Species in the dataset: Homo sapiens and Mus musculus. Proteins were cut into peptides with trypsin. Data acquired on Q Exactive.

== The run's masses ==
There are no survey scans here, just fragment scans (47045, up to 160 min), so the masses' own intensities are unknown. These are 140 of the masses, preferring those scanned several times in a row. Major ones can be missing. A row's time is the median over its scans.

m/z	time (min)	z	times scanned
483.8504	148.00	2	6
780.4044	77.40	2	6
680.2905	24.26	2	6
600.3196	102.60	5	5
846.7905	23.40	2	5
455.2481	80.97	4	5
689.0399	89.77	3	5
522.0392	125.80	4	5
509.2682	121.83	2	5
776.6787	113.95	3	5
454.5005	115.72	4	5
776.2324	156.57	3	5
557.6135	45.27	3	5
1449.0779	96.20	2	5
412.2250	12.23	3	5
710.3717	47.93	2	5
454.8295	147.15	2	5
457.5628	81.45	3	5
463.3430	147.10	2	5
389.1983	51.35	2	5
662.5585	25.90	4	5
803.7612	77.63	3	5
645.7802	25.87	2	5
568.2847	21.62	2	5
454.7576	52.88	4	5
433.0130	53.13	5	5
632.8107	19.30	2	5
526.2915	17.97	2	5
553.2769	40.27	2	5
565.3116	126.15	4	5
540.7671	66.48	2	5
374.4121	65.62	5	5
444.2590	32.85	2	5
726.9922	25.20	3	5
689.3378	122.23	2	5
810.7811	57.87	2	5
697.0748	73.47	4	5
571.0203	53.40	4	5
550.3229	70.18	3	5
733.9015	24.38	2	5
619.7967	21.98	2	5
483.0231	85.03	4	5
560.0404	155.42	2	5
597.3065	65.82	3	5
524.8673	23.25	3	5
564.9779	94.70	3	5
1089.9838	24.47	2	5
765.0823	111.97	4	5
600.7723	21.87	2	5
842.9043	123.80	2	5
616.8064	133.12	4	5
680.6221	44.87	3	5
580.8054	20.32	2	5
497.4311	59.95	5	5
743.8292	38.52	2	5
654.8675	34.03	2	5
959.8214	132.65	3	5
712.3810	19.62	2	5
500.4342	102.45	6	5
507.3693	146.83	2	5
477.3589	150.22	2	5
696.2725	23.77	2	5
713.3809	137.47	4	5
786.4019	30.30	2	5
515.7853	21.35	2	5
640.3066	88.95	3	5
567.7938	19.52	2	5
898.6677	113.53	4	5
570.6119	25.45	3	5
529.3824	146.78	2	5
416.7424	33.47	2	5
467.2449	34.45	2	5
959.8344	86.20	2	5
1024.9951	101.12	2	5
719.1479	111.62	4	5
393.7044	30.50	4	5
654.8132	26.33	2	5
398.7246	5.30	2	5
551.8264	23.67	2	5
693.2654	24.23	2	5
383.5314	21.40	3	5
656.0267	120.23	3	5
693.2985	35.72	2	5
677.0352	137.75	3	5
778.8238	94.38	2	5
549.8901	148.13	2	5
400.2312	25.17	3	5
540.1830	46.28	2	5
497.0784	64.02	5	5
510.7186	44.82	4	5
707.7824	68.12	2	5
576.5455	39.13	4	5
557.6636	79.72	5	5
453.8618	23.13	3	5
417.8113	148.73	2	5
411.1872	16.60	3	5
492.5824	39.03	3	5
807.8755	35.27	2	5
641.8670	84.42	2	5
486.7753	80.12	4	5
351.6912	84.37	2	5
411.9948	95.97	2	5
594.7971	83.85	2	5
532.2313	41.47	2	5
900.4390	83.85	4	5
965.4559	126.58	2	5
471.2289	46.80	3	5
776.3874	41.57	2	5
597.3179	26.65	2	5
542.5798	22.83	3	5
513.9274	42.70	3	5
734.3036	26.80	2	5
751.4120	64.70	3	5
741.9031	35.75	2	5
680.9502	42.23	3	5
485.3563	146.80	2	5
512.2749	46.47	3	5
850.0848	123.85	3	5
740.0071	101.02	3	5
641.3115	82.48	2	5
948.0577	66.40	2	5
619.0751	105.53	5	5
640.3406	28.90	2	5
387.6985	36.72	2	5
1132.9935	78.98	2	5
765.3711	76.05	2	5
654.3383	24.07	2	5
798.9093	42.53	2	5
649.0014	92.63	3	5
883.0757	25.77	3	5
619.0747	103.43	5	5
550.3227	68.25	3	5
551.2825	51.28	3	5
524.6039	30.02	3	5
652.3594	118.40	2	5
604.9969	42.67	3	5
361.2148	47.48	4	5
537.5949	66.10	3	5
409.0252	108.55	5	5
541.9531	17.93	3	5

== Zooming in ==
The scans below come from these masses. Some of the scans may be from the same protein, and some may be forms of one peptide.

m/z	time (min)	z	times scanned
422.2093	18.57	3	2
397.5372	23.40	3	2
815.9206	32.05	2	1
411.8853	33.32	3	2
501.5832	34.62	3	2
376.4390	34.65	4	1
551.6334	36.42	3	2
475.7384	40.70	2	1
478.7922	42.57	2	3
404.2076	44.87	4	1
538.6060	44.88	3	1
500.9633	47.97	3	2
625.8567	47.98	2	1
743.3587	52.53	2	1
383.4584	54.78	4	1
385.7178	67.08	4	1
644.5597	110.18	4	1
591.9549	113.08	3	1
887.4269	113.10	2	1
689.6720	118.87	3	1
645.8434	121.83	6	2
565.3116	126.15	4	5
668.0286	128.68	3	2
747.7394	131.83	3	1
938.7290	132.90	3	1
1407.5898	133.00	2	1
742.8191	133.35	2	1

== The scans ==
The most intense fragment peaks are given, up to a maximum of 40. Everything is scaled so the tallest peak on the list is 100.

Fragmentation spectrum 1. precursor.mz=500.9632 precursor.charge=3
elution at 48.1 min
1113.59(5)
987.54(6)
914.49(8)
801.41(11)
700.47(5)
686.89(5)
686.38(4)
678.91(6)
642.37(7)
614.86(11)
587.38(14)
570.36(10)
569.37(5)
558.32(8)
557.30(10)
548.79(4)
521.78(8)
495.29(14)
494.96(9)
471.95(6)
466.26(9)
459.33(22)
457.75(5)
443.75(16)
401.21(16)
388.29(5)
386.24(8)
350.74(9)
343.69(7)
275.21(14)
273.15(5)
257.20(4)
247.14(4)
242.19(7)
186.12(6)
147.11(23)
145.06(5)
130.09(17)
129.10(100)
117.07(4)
What each peak is: y1 = 147.11, y2 = 275.21, y3 = 388.29, y4 = 459.33, y5 = 587.38, y6 = 700.47, y6^2 = 350.74, y9 = 987.54, y10^2 = 558.32, y11^2 = 614.86, y12^2 = 678.91, y13^3 = 471.95, b2 = 145.06, b3 = 273.15, b4 = 386.24, b7 = 686.38, b7^2 = 343.69, b8 = 801.41, b8^2 = 401.21, b9 = 914.49, b9^2 = 457.75, b10^2 = 521.78, b11 = 1113.59, b11^2 = 557.30, y1-H2O = 129.10, y1-NH3 = 130.09, y2-H2O = 257.20, y5-NH3 = 570.36, b11-NH3^2 = 548.79, a2 = 117.07, precursor-H2O^3 = 494.96, precursor-NH3^3 = 495.29, internal-GK = 186.12, internal-KL = 242.19
Interpretation: SGKLKGDDLQAIKK (confidence 0.99)

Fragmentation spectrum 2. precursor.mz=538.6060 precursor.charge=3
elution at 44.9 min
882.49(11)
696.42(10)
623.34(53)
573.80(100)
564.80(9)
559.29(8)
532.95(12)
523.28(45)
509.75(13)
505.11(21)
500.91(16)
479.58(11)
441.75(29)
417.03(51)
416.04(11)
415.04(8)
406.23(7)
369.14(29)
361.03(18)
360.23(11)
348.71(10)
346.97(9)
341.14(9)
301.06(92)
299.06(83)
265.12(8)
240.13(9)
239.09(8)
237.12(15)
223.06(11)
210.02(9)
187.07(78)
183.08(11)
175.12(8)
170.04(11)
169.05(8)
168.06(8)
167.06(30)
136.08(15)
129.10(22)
What each peak is: y3 = 360.23, y6 = 696.42, y6^2 = 348.71, y7^2 = 406.23, y8 = 882.49, y8^2 = 441.75, y9^2 = 523.28, y10^2 = 573.80, y11^2 = 623.34, b2 = 183.08, b4 = 369.14, y1-H2O = 129.10, y10-H2O^2 = 564.80, a4 = 341.14, immonium Y = 136.08
Interpretation: (pyro)-QAGEVTYADAHKGRK (confidence 0.99)

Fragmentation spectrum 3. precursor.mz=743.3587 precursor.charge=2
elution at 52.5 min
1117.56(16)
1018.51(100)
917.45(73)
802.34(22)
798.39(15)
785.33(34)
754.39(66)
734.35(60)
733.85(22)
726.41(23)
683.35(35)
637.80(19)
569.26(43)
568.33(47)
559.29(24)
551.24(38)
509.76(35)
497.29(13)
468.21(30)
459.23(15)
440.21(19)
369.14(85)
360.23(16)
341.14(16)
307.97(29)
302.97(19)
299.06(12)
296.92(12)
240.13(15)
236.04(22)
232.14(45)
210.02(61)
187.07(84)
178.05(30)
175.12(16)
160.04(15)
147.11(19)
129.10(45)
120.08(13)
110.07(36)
Compared with scan 2, the neutral mass is about 128.09 Da lighter. The peaks in common include that scan's b4. Shifted by that mass, divided by the ion's charge: scan 2's y3 to 232.14 (y2 here), y6 to 568.33 (y5 here), y8 to 754.39 (y7 here), y9^2 to 459.23 (y8^2 here), y10^2 to 509.76 (y9^2 here).
What each peak is: y1 = 175.12, y2 = 232.14, y3 = 360.23, y4 = 497.29, y5 = 568.33, y6 = 683.35, y7 = 754.39, y8 = 917.45, y8^2 = 459.23, y9 = 1018.51, y9^2 = 509.76, y10 = 1117.56, y10^2 = 559.29, b4 = 369.14, b5 = 468.21, b6 = 569.26, b6-H2O = 551.24, a4 = 341.14, a5 = 440.21, precursor-H2O^2 = 734.35, internal-GE = 187.07, immonium H = 110.07
Interpretation: (pyro)-QAGEVTYADAHKGR (confidence 0.99)

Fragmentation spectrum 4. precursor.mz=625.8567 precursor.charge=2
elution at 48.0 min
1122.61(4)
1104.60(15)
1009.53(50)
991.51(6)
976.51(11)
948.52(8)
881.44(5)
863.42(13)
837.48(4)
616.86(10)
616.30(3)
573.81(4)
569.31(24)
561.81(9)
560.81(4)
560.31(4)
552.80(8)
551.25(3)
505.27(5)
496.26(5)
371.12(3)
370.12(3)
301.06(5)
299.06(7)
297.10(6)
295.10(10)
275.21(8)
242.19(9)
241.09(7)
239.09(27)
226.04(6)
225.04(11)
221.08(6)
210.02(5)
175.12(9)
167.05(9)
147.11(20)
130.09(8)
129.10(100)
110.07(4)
Compared with scan 1, the neutral mass is about 250.17 Da lighter. Shared peaks include that scan's y1 and y2. Shifted by that mass: scan 1's b8 to 551.25 (b5 here), b11 to 863.42 (b8 here).
What each peak is: y1 = 147.11, y2 = 275.21, y7 = 837.48, y9 = 1009.53, y9^2 = 505.27, y10^2 = 569.31, b2 = 242.19, b5 = 551.25, b8 = 863.42, b9 = 976.51, b10 = 1104.60, b10^2 = 552.80, y1-H2O = 129.10, y1-NH3 = 130.09, y9-H2O = 991.51, y9-H2O^2 = 496.26, y10-H2O^2 = 560.31, y10-NH3^2 = 560.81, a9 = 948.52, precursor-H2O^2 = 616.86
Interpretation: LKGDDLQAIKK with a sodium ion in place of a proton (+21.982 Da); the site is not settled (confidence 0.90)

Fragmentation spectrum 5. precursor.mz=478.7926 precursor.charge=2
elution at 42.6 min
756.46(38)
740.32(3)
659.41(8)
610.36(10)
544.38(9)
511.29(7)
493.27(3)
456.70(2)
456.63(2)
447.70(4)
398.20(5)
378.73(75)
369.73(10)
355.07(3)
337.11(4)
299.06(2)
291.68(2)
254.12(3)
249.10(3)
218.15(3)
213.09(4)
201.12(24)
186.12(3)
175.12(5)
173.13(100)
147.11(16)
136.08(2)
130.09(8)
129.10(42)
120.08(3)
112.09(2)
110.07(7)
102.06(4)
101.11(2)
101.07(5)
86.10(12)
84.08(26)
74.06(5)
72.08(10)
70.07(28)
What each peak is: y1 = 147.11, y5 = 544.38, y6 = 659.41, y7 = 756.46, y7^2 = 378.73, b2 = 201.12, y1-H2O = 129.10, y1-NH3 = 130.09, y7-H2O^2 = 369.73, a1 = 74.06, a2 = 173.13, internal-GK = 186.12, internal-PD = 213.09, internal-PDGK = 398.20, internal-PDGKL = 511.29, internal-PDGKLV = 610.36, immonium P = 70.07, immonium V = 72.08, immonium K-NH3 = 84.08, immonium L/I = 86.10, immonium K = 101.11
Interpretation: TVPDGKLVK (confidence 0.98)

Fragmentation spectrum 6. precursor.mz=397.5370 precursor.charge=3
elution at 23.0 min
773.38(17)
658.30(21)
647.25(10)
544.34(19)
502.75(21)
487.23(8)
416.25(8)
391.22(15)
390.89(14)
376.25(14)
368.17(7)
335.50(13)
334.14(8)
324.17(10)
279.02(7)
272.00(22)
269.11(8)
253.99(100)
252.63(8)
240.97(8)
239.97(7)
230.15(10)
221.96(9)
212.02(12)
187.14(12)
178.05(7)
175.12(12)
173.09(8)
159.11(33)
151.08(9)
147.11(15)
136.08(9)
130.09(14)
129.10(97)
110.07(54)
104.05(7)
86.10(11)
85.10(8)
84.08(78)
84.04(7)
What each peak is: y1 = 147.11, y3 = 376.25, y5 = 544.34, y8^2 = 502.75, y8^3 = 335.50, b3 = 324.17, b4 = 487.23, b5 = 647.25, y1-H2O = 129.10, y1-NH3 = 130.09, a2 = 159.11, immonium K-NH3 = 84.08, immonium H = 110.07, immonium Y = 136.08
Interpretation: SVHYC(cam)PATKK (confidence 0.99)

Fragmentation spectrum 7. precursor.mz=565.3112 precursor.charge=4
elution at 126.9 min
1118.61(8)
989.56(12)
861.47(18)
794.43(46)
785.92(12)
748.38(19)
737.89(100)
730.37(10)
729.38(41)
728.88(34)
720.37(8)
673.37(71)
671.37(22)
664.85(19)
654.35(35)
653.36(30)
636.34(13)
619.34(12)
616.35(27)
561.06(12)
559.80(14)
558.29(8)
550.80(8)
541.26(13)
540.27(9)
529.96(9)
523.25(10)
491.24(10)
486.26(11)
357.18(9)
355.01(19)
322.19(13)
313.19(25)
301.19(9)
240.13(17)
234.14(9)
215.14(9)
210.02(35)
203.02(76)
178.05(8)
What each peak is: y2 = 234.14, y4 = 491.24, y5 = 619.34, y6 = 748.38, y7 = 861.47, y8 = 989.56, y9 = 1118.61, y9^2 = 559.80, y10^2 = 616.35, y11^2 = 673.37, y12^2 = 737.89, y13^2 = 794.43, y13^3 = 529.96, b5 = 558.29, b6 = 671.37, y6-H2O = 730.37, y9-H2O^2 = 550.80, y11-NH3^2 = 664.85, y12-H2O^2 = 728.88, y12-NH3^2 = 729.38, y13-NH3^2 = 785.92, b2-NH3 = 240.13, b5-H2O = 540.27, b5-NH3 = 541.26, b6-H2O = 653.36, b6-NH3 = 654.35, precursor-NH3^4 = 561.06, internal-LEN = 357.18
Interpretation: QKVDSLLENLEKIEKEQSK (confidence 0.99)

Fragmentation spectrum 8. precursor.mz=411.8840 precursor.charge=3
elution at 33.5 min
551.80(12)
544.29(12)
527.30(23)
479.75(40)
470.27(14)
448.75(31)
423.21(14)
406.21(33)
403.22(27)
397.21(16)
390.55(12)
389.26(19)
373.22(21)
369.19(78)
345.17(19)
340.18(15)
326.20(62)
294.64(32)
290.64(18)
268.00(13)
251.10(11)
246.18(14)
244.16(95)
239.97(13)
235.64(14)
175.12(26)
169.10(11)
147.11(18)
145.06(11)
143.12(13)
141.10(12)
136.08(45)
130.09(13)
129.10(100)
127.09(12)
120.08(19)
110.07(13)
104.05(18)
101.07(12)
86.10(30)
What each peak is: y1 = 175.12, y3 = 373.22, y4 = 470.27, y4^2 = 235.64, y5 = 527.30, b2 = 145.06, b5 = 544.29, b6-H2O^2 = 345.17, precursor-NH3^3 = 406.21, immonium Y = 136.08
Interpretation: SGRDKYGPPTR (confidence 0.99)

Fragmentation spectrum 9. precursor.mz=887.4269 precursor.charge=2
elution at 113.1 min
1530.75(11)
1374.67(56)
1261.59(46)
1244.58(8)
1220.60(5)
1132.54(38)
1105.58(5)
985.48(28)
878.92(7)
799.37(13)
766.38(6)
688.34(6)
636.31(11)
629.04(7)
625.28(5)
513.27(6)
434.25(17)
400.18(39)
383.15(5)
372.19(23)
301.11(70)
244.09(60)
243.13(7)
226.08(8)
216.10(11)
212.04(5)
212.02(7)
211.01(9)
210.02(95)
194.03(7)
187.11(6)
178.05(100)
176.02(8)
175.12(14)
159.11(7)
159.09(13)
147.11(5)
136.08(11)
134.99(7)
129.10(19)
What each peak is: y1 = 175.12, y3 = 434.25, y5 = 636.31, y6 = 799.37, y8 = 985.48, y9 = 1132.54, y10 = 1261.59, y11 = 1374.67, y13 = 1530.75, b2 = 244.09, b3 = 301.11, b4 = 400.18, b5 = 513.27, b2-H2O = 226.08, b4-NH3 = 383.15, b6-NH3 = 625.28, a2 = 216.10, a4 = 372.19, precursor-NH3^2 = 878.92, internal-VS-CO = 159.11, internal-VS = 187.11, internal-IE = 243.13, immonium Y = 136.08
Interpretation: NEGVIEFVSYSDMKR (confidence 0.99)

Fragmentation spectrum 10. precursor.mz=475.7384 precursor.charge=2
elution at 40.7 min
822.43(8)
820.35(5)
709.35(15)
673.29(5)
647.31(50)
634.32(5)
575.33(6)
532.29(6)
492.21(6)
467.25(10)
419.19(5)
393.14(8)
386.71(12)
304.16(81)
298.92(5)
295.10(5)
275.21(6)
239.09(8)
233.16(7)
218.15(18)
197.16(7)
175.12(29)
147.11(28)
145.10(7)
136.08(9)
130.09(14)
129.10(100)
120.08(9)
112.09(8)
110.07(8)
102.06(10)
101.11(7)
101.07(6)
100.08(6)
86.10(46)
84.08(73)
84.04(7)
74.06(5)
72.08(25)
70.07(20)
What each peak is: y1 = 175.12, y2 = 304.16, y3 = 419.19, b4 = 532.29, b5 = 647.31, y5-NH3 = 673.29, y6-NH3 = 820.35, a2 = 233.16, immonium E-H2O = 84.04, immonium L/I = 86.10, immonium E = 102.06, immonium R-NH3 = 112.09, immonium F = 120.08
Interpretation: LFRDDER (confidence 0.85)

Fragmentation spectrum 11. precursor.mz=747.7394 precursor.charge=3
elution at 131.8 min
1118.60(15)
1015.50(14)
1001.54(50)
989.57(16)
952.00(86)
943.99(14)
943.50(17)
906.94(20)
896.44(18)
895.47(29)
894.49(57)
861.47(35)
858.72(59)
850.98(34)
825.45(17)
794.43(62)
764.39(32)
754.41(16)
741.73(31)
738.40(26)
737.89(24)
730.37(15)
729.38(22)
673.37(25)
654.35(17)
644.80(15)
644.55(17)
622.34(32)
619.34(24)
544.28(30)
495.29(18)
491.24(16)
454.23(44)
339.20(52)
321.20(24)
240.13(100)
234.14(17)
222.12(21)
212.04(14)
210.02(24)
Compared with scan 7, the neutral mass is about 17.02 Da lighter. Shared peaks include that scan's y4, y5, y7, y8, y9, y11^2, y12^2 and y13^2. Shifted by that mass: scan 7's b6 to 654.35.
What each peak is: y2 = 234.14, y4 = 491.24, y5 = 619.34, y7 = 861.47, y8 = 989.57, y8^2 = 495.29, y9 = 1118.60, y11^2 = 673.37, y12^2 = 737.89, y13^2 = 794.43, y14^2 = 850.98, y15^2 = 894.49, y16^2 = 952.00, y17^2 = 1001.54, b2 = 240.13, b3 = 339.20, b4 = 454.23, b6 = 654.35, y6-H2O = 730.37, y12-NH3^2 = 729.38, y16-NH3^2 = 943.50, b2-H2O = 222.12, b3-H2O = 321.20, precursor-H2O^3 = 741.73, y12^2 iso1 = 738.40
Interpretation: (pyro)-QKVDSLLENLEKIEKEQSK (confidence 0.99)

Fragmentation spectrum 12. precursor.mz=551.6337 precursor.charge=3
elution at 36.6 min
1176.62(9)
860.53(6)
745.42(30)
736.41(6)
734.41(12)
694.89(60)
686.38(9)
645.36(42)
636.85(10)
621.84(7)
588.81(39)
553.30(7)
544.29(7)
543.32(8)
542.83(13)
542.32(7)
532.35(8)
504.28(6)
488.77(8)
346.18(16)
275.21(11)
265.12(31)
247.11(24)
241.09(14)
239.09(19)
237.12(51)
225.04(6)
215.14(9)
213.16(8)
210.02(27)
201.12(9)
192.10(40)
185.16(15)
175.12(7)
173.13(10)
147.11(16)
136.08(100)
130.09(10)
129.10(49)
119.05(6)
What each peak is: y1 = 147.11, y2 = 275.21, y4 = 532.35, y6 = 734.41, y8^2 = 488.77, y9^2 = 553.30, y10 = 1176.62, y10^2 = 588.81, y11^2 = 645.36, y12^2 = 694.89, y13^2 = 745.42, b2 = 265.12, y1-H2O = 129.10, y1-NH3 = 130.09, y9-H2O^2 = 544.29, y11-NH3^2 = 636.85, y13-H2O^2 = 736.41, b2-H2O = 247.11, b3-H2O = 346.18, a2 = 237.12, internal-TV-CO = 173.13, internal-VL-CO = 185.16, internal-TV = 201.12, internal-VL = 213.16, immonium Y = 136.08
Interpretation: YTVLAENKSDEKKK (confidence 0.99)

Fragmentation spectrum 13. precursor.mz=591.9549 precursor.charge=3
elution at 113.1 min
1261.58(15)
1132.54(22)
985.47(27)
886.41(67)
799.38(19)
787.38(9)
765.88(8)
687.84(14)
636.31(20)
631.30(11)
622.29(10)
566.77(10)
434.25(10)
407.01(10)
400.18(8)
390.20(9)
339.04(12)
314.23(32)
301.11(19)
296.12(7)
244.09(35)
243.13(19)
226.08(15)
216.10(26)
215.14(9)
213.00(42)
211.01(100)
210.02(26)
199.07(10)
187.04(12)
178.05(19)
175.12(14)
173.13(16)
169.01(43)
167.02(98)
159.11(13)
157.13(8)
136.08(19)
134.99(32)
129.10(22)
Same neutral mass as scan 9, in a different charge state and at about the same time. The peaks in common include scan 9's b4, y1, y3, y5, y6, y8, y9 and y10.
What each peak is: y1 = 175.12, y3 = 434.25, y5 = 636.31, y6 = 799.38, y7 = 886.41, y8 = 985.47, y9 = 1132.54, y9^2 = 566.77, y10 = 1261.58, y10^2 = 631.30, y11^2 = 687.84, y13^2 = 765.88, b2 = 244.09, b3 = 301.11, b4 = 400.18, y10-H2O^2 = 622.29, b2-H2O = 226.08, a2 = 216.10, internal-IE-CO = 215.14, internal-IE = 243.13, internal-IEF = 390.20, immonium Y = 136.08
Interpretation: NEGVIEFVSYSDMKR (confidence 0.99)

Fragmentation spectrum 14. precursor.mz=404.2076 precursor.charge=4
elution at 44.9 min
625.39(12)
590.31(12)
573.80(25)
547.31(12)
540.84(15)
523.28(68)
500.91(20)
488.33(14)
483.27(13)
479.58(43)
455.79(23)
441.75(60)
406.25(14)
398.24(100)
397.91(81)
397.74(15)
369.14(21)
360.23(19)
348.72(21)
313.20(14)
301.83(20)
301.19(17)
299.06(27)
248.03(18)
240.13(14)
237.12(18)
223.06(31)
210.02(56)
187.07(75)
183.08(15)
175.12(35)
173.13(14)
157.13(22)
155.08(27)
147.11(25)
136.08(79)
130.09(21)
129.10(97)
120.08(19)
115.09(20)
The same neutral mass as scan 2, in a different charge state and at about the same time. Recurring here: that scan's b2, b4, y3, y6^2, y8^2, y9^2 and y10^2.
What each peak is: y1 = 147.11, y3 = 360.23, y4 = 488.33, y5 = 625.39, y5^2 = 313.20, y6^2 = 348.72, y8^2 = 441.75, y9^2 = 523.28, y10^2 = 573.80, b2 = 183.08, b4 = 369.14, y1-H2O = 129.10, y1-NH3 = 130.09, a2 = 155.08, immonium Y = 136.08
Interpretation: (pyro)-QAGEVTYADAHKGRK (confidence 0.99)

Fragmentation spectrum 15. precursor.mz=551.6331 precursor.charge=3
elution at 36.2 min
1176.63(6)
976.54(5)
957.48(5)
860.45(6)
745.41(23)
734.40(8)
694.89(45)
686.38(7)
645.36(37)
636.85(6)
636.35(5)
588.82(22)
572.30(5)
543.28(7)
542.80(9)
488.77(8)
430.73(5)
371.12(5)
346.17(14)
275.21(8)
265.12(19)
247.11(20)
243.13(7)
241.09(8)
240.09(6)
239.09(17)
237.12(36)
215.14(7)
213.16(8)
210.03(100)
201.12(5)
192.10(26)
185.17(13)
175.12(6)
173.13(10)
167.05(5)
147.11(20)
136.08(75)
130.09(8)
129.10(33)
Same precursor as scan 12 and at about the same time. Shared peaks include that scan's y2, y6, y8^2, y10, y10^2, y11^2, y12^2 and y13^2.
What each peak is: y1 = 147.11, y2 = 275.21, y6 = 734.40, y8 = 976.54, y8^2 = 488.77, y10 = 1176.63, y10^2 = 588.82, y11^2 = 645.36, y12^2 = 694.89, y13^2 = 745.41, b2 = 265.12, y1-H2O = 129.10, y1-NH3 = 130.09, y11-H2O^2 = 636.35, y11-NH3^2 = 636.85, y12-NH3^2 = 686.38, b2-H2O = 247.11, b3-H2O = 346.17, a2 = 237.12, internal-TV-CO = 173.13, internal-VL-CO = 185.17, internal-TV = 201.12, internal-VL = 213.16, immonium Y = 136.08
Interpretation: YTVLAENKSDEKKK (confidence 0.99)

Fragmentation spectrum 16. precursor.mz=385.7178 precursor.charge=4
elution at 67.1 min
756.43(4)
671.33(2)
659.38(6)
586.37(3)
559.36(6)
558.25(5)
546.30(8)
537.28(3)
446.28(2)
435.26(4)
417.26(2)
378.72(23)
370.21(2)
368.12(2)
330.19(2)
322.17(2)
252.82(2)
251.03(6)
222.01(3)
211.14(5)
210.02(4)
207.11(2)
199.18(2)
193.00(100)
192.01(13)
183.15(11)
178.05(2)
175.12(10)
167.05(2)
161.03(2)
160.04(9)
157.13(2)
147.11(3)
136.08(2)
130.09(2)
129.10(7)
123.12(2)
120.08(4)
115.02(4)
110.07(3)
What each peak is: y1 = 175.12, y3 = 417.26, y4 = 546.30, y5 = 659.38, y5^2 = 330.19, y6 = 756.43, y6^2 = 378.72, y6^3 = 252.82, y7^2 = 435.26, b5 = 558.25, b6 = 671.33, y6-NH3^2 = 370.21
Interpretation: AKENDLLPLEKNR (confidence 0.99)

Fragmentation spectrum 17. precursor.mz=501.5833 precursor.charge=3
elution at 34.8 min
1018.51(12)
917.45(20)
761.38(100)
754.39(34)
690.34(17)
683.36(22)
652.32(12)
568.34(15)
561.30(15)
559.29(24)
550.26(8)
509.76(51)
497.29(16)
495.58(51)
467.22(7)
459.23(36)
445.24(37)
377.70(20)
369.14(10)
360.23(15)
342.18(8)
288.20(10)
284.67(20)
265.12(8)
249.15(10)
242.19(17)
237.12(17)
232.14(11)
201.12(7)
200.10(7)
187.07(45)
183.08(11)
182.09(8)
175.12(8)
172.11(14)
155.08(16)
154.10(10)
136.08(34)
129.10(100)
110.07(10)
Compared with scan 3, this peptide measures about 17.03 Da heavier. The peaks in common include scan 3's y4, y6, y7, y8, y8^2, y9, y9^2 and y10^2.
What each peak is: y1 = 175.12, y2 = 232.14, y3 = 360.23, y4 = 497.29, y4^2 = 249.15, y5^2 = 284.67, y6 = 683.36, y6^2 = 342.18, y7 = 754.39, y7^2 = 377.70, y8 = 917.45, y8^2 = 459.23, y9 = 1018.51, y9^2 = 509.76, y10^2 = 559.29, y12^2 = 652.32, b2 = 200.10, b2-H2O = 182.09, b2-NH3 = 183.08, b4-NH3 = 369.14, b5-H2O = 467.22, a2 = 172.11, precursor-H2O^3 = 495.58, internal-GE = 187.07, internal-VT = 201.12, internal-TY-CO = 237.12, internal-TY = 265.12, immonium H = 110.07, immonium Y = 136.08
Interpretation: QAGEVTYADAHKGR (confidence 0.99)

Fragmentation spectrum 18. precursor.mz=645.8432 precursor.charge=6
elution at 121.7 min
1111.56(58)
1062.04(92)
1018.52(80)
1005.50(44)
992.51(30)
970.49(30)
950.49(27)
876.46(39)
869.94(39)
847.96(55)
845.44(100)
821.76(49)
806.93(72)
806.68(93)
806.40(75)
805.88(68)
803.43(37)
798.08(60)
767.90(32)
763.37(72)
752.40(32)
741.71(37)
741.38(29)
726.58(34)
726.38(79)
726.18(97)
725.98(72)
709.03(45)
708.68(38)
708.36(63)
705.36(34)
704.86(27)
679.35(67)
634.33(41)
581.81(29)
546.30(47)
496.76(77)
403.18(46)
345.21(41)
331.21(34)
What each peak is: no ion series assigned
Interpretation: no peptide assigned

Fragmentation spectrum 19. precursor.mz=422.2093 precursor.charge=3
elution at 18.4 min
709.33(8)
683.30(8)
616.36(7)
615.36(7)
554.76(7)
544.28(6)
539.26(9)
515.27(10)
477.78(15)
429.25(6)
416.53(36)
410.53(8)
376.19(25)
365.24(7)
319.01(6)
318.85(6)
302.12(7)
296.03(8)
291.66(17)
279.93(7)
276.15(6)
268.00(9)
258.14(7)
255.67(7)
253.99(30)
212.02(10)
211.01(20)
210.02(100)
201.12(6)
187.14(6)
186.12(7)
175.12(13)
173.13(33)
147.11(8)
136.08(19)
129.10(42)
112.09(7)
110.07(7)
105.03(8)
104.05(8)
What each peak is: y1 = 175.12, y4 = 376.19, y5 = 539.26, y7 = 683.30, b5^2 = 291.66, b7-NH3 = 709.33, precursor-NH3^3 = 416.53, immonium R-NH3 = 112.09, immonium Y = 136.08
Interpretation: GPRRDGSYGSGR (confidence 0.90)

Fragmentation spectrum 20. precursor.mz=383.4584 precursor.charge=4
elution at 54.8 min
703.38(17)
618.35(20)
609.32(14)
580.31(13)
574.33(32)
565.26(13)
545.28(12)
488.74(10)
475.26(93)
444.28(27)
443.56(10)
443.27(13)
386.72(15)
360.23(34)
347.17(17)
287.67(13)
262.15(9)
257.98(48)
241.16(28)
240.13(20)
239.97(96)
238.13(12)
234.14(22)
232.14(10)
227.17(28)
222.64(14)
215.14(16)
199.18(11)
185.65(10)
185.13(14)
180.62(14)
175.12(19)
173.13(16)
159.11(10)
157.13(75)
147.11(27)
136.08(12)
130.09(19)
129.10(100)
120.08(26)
What each peak is: y1 = 147.11, y3 = 360.23, y3^2 = 180.62, y4 = 475.26, y4^2 = 238.13, y5 = 574.33, y5^2 = 287.67, y6 = 703.38, y9^2 = 488.74, y10^2 = 545.28, y11^2 = 609.32, b2 = 185.13, y1-H2O = 129.10, y1-NH3 = 130.09, a2 = 157.13
Interpretation: ALEKLDGTEVN(deam)GRK (confidence 0.99)

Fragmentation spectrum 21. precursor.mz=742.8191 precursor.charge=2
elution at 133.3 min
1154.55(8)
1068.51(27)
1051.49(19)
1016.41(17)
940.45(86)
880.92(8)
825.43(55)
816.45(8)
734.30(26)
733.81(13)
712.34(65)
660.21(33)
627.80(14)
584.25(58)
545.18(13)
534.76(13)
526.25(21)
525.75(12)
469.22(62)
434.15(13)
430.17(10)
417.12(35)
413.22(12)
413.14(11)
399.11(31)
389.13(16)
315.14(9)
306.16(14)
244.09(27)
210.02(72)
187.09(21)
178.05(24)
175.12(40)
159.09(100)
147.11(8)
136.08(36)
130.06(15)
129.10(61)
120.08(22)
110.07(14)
What each peak is: y1 = 175.12, y2 = 306.16, y3 = 469.22, y4 = 584.25, y5 = 712.34, y6 = 825.43, y6^2 = 413.22, y7 = 940.45, y8 = 1068.51, y8^2 = 534.76, y9^2 = 627.80, b3 = 417.12, b4 = 545.18, b5 = 660.21, b8 = 1016.41, y8-NH3 = 1051.49, y8-H2O^2 = 525.75, y8-NH3^2 = 526.25, b3-H2O = 399.11, a3 = 389.13, precursor-H2O^2 = 733.81, precursor-NH3^2 = 734.30, internal-QD = 244.09, internal-WQ = 315.14, internal-WQD = 430.17, immonium Y = 136.08, immonium W = 159.09
Interpretation: C(pyrocam)SWQDLKDYMR (confidence 0.75)

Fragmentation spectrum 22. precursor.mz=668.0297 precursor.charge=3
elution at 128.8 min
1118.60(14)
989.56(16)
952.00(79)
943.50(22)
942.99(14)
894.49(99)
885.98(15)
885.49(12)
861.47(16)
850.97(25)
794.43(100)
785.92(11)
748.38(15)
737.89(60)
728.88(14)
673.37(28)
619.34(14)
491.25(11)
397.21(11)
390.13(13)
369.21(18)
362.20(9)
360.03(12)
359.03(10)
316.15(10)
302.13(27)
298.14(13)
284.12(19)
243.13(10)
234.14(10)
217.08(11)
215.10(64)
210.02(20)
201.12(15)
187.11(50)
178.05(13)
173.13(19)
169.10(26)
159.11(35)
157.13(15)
Relative to scan 7, this peptide measures about 256.15 Da lighter. Shared peaks include scan 7's y5, y6, y7, y8, y9, y11^2, y12^2 and y13^2. Moved by the same mass: scan 7's b5 to 302.13 (b3 here).
What each peak is: y2 = 234.14, y3 = 362.20, y4 = 491.25, y5 = 619.34, y6 = 748.38, y7 = 861.47, y8 = 989.56, y9 = 1118.60, y11^2 = 673.37, y12^2 = 737.89, y13^2 = 794.43, y14^2 = 850.97, y15^2 = 894.49, y16^2 = 952.00, b2 = 215.10, b3 = 302.13, y12-H2O^2 = 728.88, y13-NH3^2 = 785.92, y15-H2O^2 = 885.49, y15-NH3^2 = 885.98, y16-H2O^2 = 942.99, y16-NH3^2 = 943.50, b3-H2O = 284.12, b4-H2O = 397.21, a2 = 187.11, internal-SL-CO = 173.13, internal-SL = 201.12, internal-LE = 243.13, internal-DSL-H2O = 298.14, internal-DSL = 316.15
Interpretation: VDSLLENLEKIEKEQSK (confidence 0.99)

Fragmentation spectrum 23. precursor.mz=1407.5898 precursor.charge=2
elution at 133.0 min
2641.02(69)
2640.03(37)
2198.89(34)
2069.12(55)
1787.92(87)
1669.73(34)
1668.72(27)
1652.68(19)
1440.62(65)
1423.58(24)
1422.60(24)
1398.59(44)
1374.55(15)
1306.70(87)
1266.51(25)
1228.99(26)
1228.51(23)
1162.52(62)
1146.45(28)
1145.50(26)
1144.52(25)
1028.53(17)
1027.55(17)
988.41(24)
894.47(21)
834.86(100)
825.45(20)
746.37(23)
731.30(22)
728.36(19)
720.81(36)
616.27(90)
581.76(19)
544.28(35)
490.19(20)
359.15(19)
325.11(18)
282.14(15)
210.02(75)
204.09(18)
What each peak is: y4 = 616.27, y5 = 731.30, y8 = 1162.52, y10 = 1440.62, y12 = 1668.72, y12^2 = 834.86, y19^2 = 1228.51, b4 = 359.15, b5 = 490.19, b11 = 1146.45, b13 = 1374.55, b19 = 2198.89, b22 = 2640.03, y8-H2O = 1144.52, y8-NH3 = 1145.50, y10-H2O = 1422.60, y10-NH3 = 1423.58, precursor-H2O^2 = 1398.59, y12 iso1 = 1669.73, b22 iso1 = 2641.02
Interpretation: SAAEMYGSSFDLDYDFQRDYYDR (confidence 0.90)

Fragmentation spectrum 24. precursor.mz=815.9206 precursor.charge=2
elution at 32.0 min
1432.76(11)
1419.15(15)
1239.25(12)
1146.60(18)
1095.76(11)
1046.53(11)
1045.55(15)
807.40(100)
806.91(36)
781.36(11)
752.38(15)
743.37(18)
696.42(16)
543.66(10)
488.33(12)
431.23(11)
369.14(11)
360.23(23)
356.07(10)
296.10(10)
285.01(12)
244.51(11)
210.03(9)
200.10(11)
Relative to scan 14, the neutral mass is about 17.03 Da heavier. The peaks in common include scan 14's y3 and y4. Moved by the same mass: scan 14's b2 to 200.10.
What each peak is: y3 = 360.23, y4 = 488.33, y6 = 696.42, y9 = 1045.55, y10 = 1146.60, b2 = 200.10, y14-NH3^2 = 743.37, b4-NH3 = 369.14, precursor-H2O^2 = 806.91, precursor-NH3^2 = 807.40
Interpretation: QAGEVTYADAHKGRK (confidence 0.90)

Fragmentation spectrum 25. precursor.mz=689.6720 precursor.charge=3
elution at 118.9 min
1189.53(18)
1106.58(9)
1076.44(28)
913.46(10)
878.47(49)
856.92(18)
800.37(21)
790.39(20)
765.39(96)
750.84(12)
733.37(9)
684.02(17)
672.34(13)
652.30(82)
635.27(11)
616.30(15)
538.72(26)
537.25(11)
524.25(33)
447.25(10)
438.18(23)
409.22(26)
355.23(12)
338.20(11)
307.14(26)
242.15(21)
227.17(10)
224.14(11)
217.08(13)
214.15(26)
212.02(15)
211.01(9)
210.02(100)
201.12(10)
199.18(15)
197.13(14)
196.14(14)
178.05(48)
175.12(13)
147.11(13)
What each peak is: y1 = 175.12, y3 = 409.22, y4 = 524.25, y5 = 652.30, y6 = 765.39, y7 = 878.47, y9 = 1106.58, b6 = 616.30, b10 = 1076.44, b10^2 = 538.72, b11 = 1189.53, y5-NH3 = 635.27, internal-LL-CO = 199.18, internal-LQ-CO = 214.15, internal-SE = 217.08, internal-LL = 227.17, internal-LQ = 242.15, internal-LLQ = 355.23
Interpretation: GSSKQQSEEDLLLQDFSR (confidence 0.99)

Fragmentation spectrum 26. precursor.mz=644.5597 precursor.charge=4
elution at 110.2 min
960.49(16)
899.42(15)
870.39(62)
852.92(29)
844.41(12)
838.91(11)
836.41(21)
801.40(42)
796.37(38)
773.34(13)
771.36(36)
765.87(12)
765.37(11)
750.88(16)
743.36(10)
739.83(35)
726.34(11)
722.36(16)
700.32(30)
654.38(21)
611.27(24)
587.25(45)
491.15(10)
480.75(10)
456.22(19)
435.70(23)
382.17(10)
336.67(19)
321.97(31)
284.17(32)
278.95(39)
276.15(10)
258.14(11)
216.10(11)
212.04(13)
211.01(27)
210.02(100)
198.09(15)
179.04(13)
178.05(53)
What each peak is: y2 = 284.17, y4 = 456.22, y6 = 773.34, y7 = 870.39, y7^2 = 435.70, b6 = 700.32, b7 = 771.36, b8 = 899.42, b13^2 = 739.83, b14^2 = 796.37, b15^2 = 852.92, y3-NH3 = 382.17, y13-NH3^2 = 765.37, a7 = 743.36, y13-NH3^2 iso1 = 765.87
Interpretation: DDERALAQEQGQHLIPWMGDHK via the M+1 peak (confidence 0.90)

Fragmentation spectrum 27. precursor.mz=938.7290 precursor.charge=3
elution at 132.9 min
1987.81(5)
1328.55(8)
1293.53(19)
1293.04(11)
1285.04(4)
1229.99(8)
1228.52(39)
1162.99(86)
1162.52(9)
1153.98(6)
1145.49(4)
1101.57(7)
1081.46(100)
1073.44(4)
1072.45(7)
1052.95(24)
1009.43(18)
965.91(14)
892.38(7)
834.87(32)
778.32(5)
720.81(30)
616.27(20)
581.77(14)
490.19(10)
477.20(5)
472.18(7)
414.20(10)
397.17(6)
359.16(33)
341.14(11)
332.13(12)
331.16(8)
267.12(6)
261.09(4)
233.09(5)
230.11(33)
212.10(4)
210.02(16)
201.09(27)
The same neutral mass as scan 23, in a different charge state and at about the same time. The peaks in common include scan 23's b4, b5, y4, y8, y12^2 and y19^2.
What each peak is: y4 = 616.27, y8 = 1162.52, y8^2 = 581.77, y10^2 = 720.81, y11^2 = 778.32, y12^2 = 834.87, y13^2 = 892.38, y14^2 = 965.91, y15^2 = 1009.43, y16^2 = 1052.95, y17^2 = 1081.46, y18^2 = 1162.99, y19^2 = 1228.52, y20^2 = 1293.04, y21^2 = 1328.55, b3 = 230.11, b4 = 359.16, b5 = 490.19, y17-H2O^2 = 1072.45, y18-H2O^2 = 1153.98, b3-H2O = 212.10, b4-H2O = 341.14, b5-H2O = 472.18, a4 = 331.16, internal-AE = 201.09, internal-EM-CO = 233.09, internal-EM = 261.09, internal-AEM = 332.13
Interpretation: SAAEMYGSSFDLDYDFQRDYYDR (confidence 0.99)

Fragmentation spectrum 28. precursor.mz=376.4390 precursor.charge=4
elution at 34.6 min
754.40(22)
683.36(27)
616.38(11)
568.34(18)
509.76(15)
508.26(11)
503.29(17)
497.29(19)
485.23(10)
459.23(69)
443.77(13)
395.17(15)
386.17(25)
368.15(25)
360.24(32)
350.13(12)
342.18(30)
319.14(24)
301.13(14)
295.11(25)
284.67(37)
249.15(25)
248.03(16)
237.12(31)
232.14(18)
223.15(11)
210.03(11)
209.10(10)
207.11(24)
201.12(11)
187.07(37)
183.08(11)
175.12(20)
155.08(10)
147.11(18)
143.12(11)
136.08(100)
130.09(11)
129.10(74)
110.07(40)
Same neutral mass as scan 17, at another charge and at about the same time. Shared peaks include scan 17's y4, y4^2, y5^2, y6, y6^2, y7, y8^2 and y9^2.
What each peak is: y1 = 175.12, y2 = 232.14, y3 = 360.24, y4 = 497.29, y4^2 = 249.15, y5 = 568.34, y5^2 = 284.67, y6 = 683.36, y6^2 = 342.18, y7 = 754.40, y8^2 = 459.23, y9^2 = 509.76, b4 = 386.17, b5 = 485.23, b2-NH3 = 183.08, b4-H2O = 368.15, internal-GE = 187.07, internal-VT = 201.12, internal-AH = 209.10, internal-YAD = 350.13, immonium H = 110.07, immonium Y = 136.08
Interpretation: QAGEVTYADAHKGR (confidence 0.99)

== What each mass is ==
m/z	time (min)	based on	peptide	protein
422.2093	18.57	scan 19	GPRRDGSYGSGR	SRSF4
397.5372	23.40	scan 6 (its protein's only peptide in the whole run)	SVHYC(cam)PATKK	MCM3 (rests on one peptide)
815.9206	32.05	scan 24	QAGEVTYADAHKGRK	SRSF4
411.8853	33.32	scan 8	SGRDKYGPPTR	SRSF4
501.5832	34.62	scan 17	QAGEVTYADAHKGR	SRSF4
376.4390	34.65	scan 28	QAGEVTYADAHKGR	SRSF4
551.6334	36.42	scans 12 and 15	YTVLAENKSDEKKK	SFSWAP
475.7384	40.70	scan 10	LFRDDER	SFSWAP
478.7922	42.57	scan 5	TVPDGKLVK	SFSWAP
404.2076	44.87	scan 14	(pyro)-QAGEVTYADAHKGRK	SRSF4
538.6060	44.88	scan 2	(pyro)-QAGEVTYADAHKGRK	SRSF4
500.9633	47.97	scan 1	SGKLKGDDLQAIKK	HNRNPC
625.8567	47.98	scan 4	LKGDDLQAIKK plus a sodium ion in place of a proton (+21.982 Da), site not determined	HNRNPC
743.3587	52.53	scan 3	(pyro)-QAGEVTYADAHKGR	SRSF4
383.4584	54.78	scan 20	ALEKLDGTEVN(deam)GRK	SRSF4
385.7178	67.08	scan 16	AKENDLLPLEKNR	SFSWAP
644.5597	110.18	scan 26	DDERALAQEQGQHLIPWMGDHK via the M+1 peak	SFSWAP
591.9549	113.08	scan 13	NEGVIEFVSYSDMKR	SRSF4
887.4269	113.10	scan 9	NEGVIEFVSYSDMKR	SRSF4
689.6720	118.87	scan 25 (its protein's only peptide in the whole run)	GSSKQQSEEDLLLQDFSR	SSR3 (rests on one peptide)
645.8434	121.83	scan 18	no label	-
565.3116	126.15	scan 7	QKVDSLLENLEKIEKEQSK	HNRNPC (or a close relative)
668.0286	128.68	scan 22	VDSLLENLEKIEKEQSK	HNRNPC (or a close relative)
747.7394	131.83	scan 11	(pyro)-QKVDSLLENLEKIEKEQSK	HNRNPC (or a close relative)
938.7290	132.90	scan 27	SAAEMYGSSFDLDYDFQRDYYDR	a variant or close relative of HNRNPC
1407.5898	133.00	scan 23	SAAEMYGSSFDLDYDFQRDYYDR	a variant or close relative of HNRNPC
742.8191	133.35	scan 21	C(pyrocam)SWQDLKDYMR (uncertain)	SRSF4, if the peptide is right

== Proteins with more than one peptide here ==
- Scans 1, 4, 7, 11, 22, 23 and 27: 5 peptides of Heterogeneous nuclear ribonucleoproteins C1/C2 (HNRNPC, P07910) or of its close relatives.
- Scans 2, 3, 8, 9, 13, 14, 17, 19, 20, 24 and 28: 6 peptides of Serine/arginine-rich splicing factor 4 (SRSF4, Q08170). These scans cover residues 72-83, 91-101 and 126-169 of its 494 residues. Scan 21 may belong here too.
- Scans 5, 10, 12, 15, 16 and 26: 5 peptides of Splicing factor, suppressor of white-apricot homolog (SFSWAP, Q12872). These scans cover residues 44-68, 265-278, 565-573 and 585-597 of its 951 residues.